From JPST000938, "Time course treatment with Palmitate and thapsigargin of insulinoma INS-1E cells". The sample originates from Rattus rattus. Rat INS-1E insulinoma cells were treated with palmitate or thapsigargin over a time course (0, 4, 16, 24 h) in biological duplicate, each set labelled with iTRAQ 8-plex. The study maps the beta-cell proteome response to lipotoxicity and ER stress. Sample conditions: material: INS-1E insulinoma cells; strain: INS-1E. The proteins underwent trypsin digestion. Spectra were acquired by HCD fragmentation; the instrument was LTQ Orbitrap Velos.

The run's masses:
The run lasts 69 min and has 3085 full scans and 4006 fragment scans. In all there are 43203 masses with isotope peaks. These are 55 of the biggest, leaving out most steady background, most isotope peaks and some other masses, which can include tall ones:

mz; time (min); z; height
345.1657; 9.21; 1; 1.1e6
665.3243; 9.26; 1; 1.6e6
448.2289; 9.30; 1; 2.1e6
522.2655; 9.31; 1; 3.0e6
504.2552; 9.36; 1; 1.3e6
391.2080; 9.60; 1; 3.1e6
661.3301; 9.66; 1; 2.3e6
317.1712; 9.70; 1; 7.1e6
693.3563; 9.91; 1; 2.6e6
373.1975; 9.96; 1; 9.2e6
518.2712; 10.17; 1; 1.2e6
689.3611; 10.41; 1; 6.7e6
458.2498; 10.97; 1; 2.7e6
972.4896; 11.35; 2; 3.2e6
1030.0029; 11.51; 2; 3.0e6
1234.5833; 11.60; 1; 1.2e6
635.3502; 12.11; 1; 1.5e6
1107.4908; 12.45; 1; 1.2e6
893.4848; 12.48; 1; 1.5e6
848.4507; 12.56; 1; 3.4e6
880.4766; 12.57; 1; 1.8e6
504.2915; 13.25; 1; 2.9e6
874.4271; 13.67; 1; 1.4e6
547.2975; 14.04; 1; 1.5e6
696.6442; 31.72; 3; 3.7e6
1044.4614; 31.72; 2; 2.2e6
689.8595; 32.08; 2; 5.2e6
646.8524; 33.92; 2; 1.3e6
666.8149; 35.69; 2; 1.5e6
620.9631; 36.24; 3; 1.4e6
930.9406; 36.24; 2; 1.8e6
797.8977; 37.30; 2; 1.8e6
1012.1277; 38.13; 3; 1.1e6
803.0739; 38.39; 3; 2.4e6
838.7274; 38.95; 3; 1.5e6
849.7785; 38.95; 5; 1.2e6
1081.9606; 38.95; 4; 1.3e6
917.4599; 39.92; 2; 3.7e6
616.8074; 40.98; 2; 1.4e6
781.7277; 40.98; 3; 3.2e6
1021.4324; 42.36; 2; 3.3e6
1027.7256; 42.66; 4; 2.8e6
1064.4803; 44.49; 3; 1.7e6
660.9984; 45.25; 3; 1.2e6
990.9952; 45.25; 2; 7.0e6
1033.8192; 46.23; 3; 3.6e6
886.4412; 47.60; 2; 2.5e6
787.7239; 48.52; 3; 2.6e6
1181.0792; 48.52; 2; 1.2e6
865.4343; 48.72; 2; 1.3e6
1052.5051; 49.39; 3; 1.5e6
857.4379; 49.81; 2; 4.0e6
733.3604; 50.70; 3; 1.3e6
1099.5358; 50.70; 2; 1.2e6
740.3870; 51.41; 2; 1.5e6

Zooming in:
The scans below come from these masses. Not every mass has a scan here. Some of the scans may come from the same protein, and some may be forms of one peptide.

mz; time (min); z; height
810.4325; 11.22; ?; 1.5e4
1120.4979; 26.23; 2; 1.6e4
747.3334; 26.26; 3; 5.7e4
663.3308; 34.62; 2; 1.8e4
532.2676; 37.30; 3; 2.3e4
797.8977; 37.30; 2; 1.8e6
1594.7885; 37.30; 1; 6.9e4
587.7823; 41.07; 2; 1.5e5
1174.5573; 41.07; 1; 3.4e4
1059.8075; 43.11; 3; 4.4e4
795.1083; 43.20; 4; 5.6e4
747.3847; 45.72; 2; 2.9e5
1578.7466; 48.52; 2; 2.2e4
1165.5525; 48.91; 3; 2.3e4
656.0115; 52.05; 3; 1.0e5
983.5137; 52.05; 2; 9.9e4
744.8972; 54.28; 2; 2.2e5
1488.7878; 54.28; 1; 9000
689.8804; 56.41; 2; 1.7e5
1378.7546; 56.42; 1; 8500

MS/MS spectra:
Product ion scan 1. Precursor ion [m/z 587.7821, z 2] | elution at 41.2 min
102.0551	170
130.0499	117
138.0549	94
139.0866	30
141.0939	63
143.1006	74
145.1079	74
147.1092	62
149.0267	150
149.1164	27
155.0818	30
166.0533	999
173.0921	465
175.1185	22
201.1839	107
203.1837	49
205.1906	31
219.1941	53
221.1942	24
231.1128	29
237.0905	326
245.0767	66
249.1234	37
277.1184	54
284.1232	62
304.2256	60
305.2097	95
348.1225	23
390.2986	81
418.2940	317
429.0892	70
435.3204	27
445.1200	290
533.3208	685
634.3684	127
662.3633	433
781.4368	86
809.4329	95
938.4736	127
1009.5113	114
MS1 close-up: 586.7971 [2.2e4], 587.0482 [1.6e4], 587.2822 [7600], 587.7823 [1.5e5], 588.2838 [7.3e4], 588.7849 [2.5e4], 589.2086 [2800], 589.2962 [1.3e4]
Annotated peaks:
166.0533,y1
237.0905,y2
418.2940,b1
533.3208,b2
662.3633,b3
809.4329,b4
938.4736,b5
1009.5113,b6
173.0921,y2-CH4SO
348.1225,y3-H2O
390.2986,a1
634.3684,a3
781.4368,a4
245.0767,int DE
249.1234,int EF-CO
277.1184,int EF
102.0551,Imm-E
305.2097,whole tag
Sequences that fit: {"(itraq8)-IDEFEAM(ox)": 0.90}
Protein: Ezrin (Ezr, P31977, Rattus norvegicus)

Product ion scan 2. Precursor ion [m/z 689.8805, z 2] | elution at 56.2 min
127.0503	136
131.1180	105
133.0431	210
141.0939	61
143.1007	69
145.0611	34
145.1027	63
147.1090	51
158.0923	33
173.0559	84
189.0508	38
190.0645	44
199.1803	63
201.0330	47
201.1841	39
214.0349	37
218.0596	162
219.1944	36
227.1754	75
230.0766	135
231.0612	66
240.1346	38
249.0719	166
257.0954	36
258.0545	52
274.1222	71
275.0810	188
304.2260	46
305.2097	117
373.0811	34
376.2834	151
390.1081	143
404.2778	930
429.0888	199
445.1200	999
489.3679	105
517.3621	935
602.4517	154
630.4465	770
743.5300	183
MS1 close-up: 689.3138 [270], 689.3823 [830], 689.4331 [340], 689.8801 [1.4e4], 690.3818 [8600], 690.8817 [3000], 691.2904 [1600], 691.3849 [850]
Annotated peaks:
249.0719,y2
404.2778,b1
517.3621,b2
630.4465,b3
743.5300,b4
231.0612,y2-H2O
376.2834,a1
489.3679,a2
602.4517,a3
145.0611,int GD-CO
173.0559,int GD
190.0645,int C(cam)G-CO
199.1803,int LL-CO
218.0596,int C(cam)G
227.1754,int LL
230.0766,int GGD
274.1222,int LC(cam)
275.0810,int C(cam)GG
390.1081,int C(cam)GGD
133.0431,Imm-C(cam)
305.2097,whole tag
Sequences that fit: {"(itraq8)-VLLILC(cam)GGDD": 0.99}
Protein: Annexin A4 (Anxa4, P55260, Rattus norvegicus)

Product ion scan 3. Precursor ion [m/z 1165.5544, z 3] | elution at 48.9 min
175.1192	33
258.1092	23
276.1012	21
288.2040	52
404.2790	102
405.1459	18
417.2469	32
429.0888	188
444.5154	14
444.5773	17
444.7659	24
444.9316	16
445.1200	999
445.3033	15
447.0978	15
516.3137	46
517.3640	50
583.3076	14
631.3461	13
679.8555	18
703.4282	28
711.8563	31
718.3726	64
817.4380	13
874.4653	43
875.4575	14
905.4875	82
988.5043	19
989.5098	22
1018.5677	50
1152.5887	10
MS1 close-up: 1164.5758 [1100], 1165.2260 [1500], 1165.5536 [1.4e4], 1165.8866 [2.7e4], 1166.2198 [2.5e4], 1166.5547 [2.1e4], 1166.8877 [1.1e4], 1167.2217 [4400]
Annotated peaks:
175.1192,y1
288.2040,y2
417.2469,y3
516.3137,y4
631.3461,y5
718.3726,y6
817.4380,y7
874.4653,y8
988.5043,y9
404.2790,b1
517.3640,b2
703.4282,b4
905.4875,b6
1018.5677,b7
405.1459,int M(ox)QE
875.4575,y8 13C
989.5098,y9 13C
Sequences that fit: {"(itraq8)-VIGESDIM(ox)QEFLSESDENYNGVSDVELR": 0.99}
Protein: Sorting nexin 27 (Snx27, A0ABK0LD35, Rattus norvegicus)

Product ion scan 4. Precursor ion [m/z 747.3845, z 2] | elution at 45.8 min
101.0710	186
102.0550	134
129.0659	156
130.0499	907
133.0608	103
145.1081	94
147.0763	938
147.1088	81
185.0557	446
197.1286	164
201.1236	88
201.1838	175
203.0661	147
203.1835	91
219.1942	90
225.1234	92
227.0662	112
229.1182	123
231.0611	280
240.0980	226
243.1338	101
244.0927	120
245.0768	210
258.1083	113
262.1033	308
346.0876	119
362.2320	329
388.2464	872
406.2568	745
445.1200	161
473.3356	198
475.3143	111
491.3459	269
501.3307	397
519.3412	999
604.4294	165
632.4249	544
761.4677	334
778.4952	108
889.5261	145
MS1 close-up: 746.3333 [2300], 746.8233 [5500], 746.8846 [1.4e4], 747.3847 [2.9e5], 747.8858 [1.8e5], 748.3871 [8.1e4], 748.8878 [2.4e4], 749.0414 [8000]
Annotated peaks:
147.0763,y1
262.1033,y2
406.2568,b1
519.3412,b2
632.4249,b3
761.4677,b4
889.5261,b5
129.0659,y1-H2O
130.0499,y1-NH3
244.0927,y2-H2O
245.0768,y2-NH3
501.3307,b2-H2O
491.3459,a2
604.4294,a3
201.1236,int LD-CO
203.0661,int DD-CO
225.1234,int LE-H2O
229.1182,int LD
231.0611,int DD
240.0980,int EQ-H2O
243.1338,int LE
258.1083,int EQ
346.0876,int DDD
101.0710,Imm-Q
102.0550,Imm-E
Sequences that fit: {"(itraq8)-TLLEQLDDDQ": 0.99}
Protein: Pre-mRNA processing factor 40 homolog A (Prpf40a, A0A8I5ZVY5, Rattus norvegicus)

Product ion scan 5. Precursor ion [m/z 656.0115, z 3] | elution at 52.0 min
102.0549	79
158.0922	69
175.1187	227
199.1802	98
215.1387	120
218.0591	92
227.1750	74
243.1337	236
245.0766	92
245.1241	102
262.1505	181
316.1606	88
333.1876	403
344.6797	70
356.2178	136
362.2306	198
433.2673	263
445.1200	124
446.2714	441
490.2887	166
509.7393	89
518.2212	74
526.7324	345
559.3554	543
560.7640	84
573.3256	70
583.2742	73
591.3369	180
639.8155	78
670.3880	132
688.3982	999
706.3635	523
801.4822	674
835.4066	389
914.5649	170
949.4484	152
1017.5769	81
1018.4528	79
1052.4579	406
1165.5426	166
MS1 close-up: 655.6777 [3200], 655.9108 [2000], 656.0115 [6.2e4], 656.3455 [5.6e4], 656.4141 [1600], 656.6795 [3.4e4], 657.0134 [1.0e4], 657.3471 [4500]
Annotated peaks:
175.1187,y1
262.1505,y2
333.1876,y3
446.2714,y4
559.3554,y5
688.3982,y6
801.4822,y7
914.5649,y8
362.2306,b1
433.2673,b2
490.2887,b3
591.3369,b4
706.3635,b5
835.4066,b6
1052.4579,b8
1165.5426,b9
158.0922,y1-NH3
245.1241,y2-NH3
316.1606,y3-NH3
670.3880,y6-H2O
573.3256,b4-H2O
199.1802,int LI-CO
215.1387,int IE-CO
218.0591,int GC(cam)
227.1750,int LI
243.1337,int IE
245.0766,int DE
356.2178,int LIE
102.0549,Imm-E
Sequences that fit: {"(itraq8)-GAGTDEGC(cam)LIEILASR": 0.99}
Protein: Annexin A4 (Anxa4, P55260, Rattus norvegicus)

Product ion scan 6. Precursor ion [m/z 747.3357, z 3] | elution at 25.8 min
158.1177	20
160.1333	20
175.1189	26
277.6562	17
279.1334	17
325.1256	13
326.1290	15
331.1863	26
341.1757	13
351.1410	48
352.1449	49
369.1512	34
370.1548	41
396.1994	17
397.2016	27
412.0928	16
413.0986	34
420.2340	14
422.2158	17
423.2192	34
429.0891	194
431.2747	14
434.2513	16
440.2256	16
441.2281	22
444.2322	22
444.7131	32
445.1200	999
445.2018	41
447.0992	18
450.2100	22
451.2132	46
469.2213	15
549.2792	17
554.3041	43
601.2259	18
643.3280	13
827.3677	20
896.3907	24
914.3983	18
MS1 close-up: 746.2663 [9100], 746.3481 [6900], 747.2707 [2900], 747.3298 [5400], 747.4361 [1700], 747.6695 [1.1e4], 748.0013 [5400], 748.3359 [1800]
Annotated peaks:
175.1189,y1
554.3041,y5
277.6562,y5²⁺
434.2513,b1
549.2792,b2
827.3677,b4
914.3983,b5
440.2256,y4-NH3
896.3907,b5-H2O
Sequences that fit: {"(itraq8)-EDYDSVEQDGDEPGPQR": 0.90}
Protein: RNA-binding protein 8A (Rbm8a, Q27W01, Rattus norvegicus)

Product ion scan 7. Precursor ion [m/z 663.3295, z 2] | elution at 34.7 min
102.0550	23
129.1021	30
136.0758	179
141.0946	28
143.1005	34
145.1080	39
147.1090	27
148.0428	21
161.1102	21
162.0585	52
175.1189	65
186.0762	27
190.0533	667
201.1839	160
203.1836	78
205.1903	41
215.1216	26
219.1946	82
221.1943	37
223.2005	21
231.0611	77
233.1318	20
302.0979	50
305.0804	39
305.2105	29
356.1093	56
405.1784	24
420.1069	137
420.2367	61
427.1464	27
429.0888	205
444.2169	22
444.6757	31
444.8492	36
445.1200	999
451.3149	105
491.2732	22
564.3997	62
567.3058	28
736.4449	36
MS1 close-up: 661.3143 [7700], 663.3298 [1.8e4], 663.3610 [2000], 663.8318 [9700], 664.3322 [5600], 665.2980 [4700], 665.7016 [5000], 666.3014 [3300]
Annotated peaks:
451.3149,y1
564.3997,y2
736.4449,y4
190.0533,b1
305.0804,b2
420.1069,b3
356.1093,b3-CH4SO
427.1464,b4-CH4SO
162.0585,a1
302.0979,int DDA
305.2105,whole tag
Sequences that fit: {"(ac)-M(ox)DDAVGDLK(itraq8)": 0.90}
Protein: Pachytene checkpoint protein 2 homolog (Trip13, Q5XHZ9, Rattus norvegicus)

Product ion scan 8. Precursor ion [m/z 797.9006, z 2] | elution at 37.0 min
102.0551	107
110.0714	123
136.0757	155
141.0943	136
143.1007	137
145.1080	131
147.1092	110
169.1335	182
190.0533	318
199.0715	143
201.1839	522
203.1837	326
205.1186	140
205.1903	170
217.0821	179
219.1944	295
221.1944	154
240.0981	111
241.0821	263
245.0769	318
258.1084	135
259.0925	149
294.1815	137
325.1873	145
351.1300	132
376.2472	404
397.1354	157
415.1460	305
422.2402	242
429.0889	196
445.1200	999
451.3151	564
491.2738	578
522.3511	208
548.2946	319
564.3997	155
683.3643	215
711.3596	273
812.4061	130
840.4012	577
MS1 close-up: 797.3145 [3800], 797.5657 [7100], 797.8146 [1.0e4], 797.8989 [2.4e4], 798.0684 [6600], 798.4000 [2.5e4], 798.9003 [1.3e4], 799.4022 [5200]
Annotated peaks:
205.1186,y2
376.2472,b1
491.2738,b2
548.2946,b3
711.3596,b4
840.4012,b5
683.3643,a4
812.4061,a5
294.1815,int PPV
325.1873,int PVQ
422.2402,int PPVQ
102.0551,Imm-E
136.0757,Imm-Y
Sequences that fit: {"(itraq8)-ADGYEPPVQESV": 0.99}
Protein: Small ribosomal subunit protein eS1 (Rps3a, P49242, Rattus norvegicus)

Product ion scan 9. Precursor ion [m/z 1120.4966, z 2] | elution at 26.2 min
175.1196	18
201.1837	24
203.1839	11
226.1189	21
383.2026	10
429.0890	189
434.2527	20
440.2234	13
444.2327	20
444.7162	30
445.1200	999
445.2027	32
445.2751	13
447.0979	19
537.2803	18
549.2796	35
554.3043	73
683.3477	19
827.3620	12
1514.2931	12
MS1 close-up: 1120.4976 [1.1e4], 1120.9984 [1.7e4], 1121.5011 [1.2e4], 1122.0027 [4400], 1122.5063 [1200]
The same neutral mass as scan 6, in a different charge state and at about the same time. Recurring here: scan 6's b1, b2, b4, y1 and y5.
Annotated peaks:
175.1196,y1
554.3043,y5
683.3477,y6
434.2527,b1
549.2796,b2
827.3620,b4
383.2026,y3-NH3
440.2234,y4-NH3
537.2803,y5-NH3
Sequences that fit: {"(itraq8)-EDYDSVEQDGDEPGPQR": 0.90}
Protein: RNA-binding protein 8A (Rbm8a, Q27W01, Rattus norvegicus)

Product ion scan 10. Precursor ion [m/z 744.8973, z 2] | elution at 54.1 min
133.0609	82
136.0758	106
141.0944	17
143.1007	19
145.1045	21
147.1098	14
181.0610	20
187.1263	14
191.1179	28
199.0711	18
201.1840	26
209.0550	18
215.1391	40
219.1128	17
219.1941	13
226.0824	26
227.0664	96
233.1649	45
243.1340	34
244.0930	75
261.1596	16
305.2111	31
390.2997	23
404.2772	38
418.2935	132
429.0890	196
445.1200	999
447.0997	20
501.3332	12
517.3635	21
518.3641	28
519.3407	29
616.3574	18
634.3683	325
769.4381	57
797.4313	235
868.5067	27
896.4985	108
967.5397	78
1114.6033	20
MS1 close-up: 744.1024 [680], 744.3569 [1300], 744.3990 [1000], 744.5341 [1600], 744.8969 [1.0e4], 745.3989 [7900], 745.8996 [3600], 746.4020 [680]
Annotated peaks:
133.0609,y1
418.2935,b1
519.3407,b2
634.3683,b3
797.4313,b4
896.4985,b5
967.5397,b6
1114.6033,b7
244.0930,y2-H2O
501.3332,b2-H2O
616.3574,b3-H2O
390.2997,a1
769.4381,a4
868.5067,a5
136.0758,Imm-Y
305.2111,whole tag
Sequences that fit: {"(itraq8)-LTDYVAFLEN": 0.99}
Protein: COP9 signalosome complex subunit 8 (Cops8, Q6P4Z9, Rattus norvegicus)

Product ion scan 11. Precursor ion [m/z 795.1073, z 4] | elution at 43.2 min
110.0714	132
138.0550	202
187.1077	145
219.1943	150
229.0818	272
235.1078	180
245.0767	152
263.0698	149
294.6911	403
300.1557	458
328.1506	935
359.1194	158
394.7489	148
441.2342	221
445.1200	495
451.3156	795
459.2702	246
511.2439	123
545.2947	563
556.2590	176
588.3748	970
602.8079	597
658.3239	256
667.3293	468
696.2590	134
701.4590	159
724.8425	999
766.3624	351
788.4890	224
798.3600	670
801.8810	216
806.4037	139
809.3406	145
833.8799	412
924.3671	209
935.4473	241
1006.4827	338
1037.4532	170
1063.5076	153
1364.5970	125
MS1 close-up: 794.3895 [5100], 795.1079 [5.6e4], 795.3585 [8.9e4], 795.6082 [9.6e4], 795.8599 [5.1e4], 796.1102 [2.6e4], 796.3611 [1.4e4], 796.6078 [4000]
Annotated peaks:
451.3156,y1
588.3748,y2
294.6911,y2²⁺
701.4590,y3
788.4890,y4
394.7489,y4²⁺
459.2702,y5²⁺
545.2947,y7²⁺
602.8079,y8²⁺
667.3293,y9²⁺
724.8425,y10²⁺
798.3600,y11²⁺
833.8799,y12²⁺
229.0818,b2
328.1506,b3
441.2342,b4
556.2590,b5
806.4037,b7
935.4473,b8
1006.4827,b9
1063.5076,b10
1364.5970,b13
658.3239,y9-H2O²⁺
766.3624,y11-CH4SO²⁺
801.8810,y12-CH4SO²⁺
300.1557,a3
245.0767,int ED
263.0698,int M(ox)D
359.1194,int GGED
110.0714,Imm-H
Sequences that fit: {"(ac)-ADVLDLHEAGGEDFAM(ox)DEDGDESIHK(itraq8)": 0.99}
Protein: RNA-binding protein 8A (Rbm8a, Q27W01, Rattus norvegicus)

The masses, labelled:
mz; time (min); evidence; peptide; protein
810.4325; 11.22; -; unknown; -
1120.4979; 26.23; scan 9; (itraq8)-EDYDSVEQDGDEPGPQR; Rbm8a
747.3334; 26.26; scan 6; (itraq8)-EDYDSVEQDGDEPGPQR; Rbm8a
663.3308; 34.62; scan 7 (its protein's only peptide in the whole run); (ac)-M(ox)DDAVGDLK(itraq8); Trip13 (rests on one peptide)
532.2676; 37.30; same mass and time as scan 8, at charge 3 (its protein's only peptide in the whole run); (itraq8)-ADGYEPPVQESV; Rps3a (rests on one peptide)
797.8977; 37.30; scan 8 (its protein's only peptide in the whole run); (itraq8)-ADGYEPPVQESV; Rps3a (rests on one peptide)
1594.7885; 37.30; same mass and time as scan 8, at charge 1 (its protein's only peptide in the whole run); (itraq8)-ADGYEPPVQESV; Rps3a (rests on one peptide)
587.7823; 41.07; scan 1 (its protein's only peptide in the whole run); (itraq8)-IDEFEAM(ox); Ezr (rests on one peptide)
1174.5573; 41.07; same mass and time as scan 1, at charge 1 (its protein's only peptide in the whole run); (itraq8)-IDEFEAM(ox); Ezr (rests on one peptide)
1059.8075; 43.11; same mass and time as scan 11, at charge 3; (ac)-ADVLDLHEAGGEDFAM(ox)DEDGDESIHK(itraq8); Rbm8a
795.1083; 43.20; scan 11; (ac)-ADVLDLHEAGGEDFAM(ox)DEDGDESIHK(itraq8); Rbm8a
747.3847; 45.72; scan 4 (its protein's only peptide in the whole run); (itraq8)-TLLEQLDDDQ; Prpf40a (rests on one peptide)
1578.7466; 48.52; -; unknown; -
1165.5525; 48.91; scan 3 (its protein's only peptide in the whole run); (itraq8)-VIGESDIM(ox)QEFLSESDENYNGVSDVELR; Snx27 (rests on one peptide)
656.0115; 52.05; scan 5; (itraq8)-GAGTDEGC(cam)LIEILASR; Anxa4
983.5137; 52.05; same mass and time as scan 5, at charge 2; (itraq8)-GAGTDEGC(cam)LIEILASR; Anxa4
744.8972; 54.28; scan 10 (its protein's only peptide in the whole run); (itraq8)-LTDYVAFLEN; Cops8 (rests on one peptide)
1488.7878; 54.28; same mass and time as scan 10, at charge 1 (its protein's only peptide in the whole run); (itraq8)-LTDYVAFLEN; Cops8 (rests on one peptide)
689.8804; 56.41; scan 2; (itraq8)-VLLILC(cam)GGDD; Anxa4
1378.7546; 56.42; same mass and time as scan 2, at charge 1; (itraq8)-VLLILC(cam)GGDD; Anxa4

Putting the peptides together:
- Scans 2 and 5: 2 peptides of Annexin A4 (Anxa4, P55260, Rattus norvegicus). These scans cover residues 101-116 and 310-319 of its 319 residues.
- Scans 6, 9 and 11: 2 peptides of RNA-binding protein 8A (Rbm8a, Q27W01, Rattus norvegicus). These scans cover residues 2-27 and 52-68 of its 174 residues.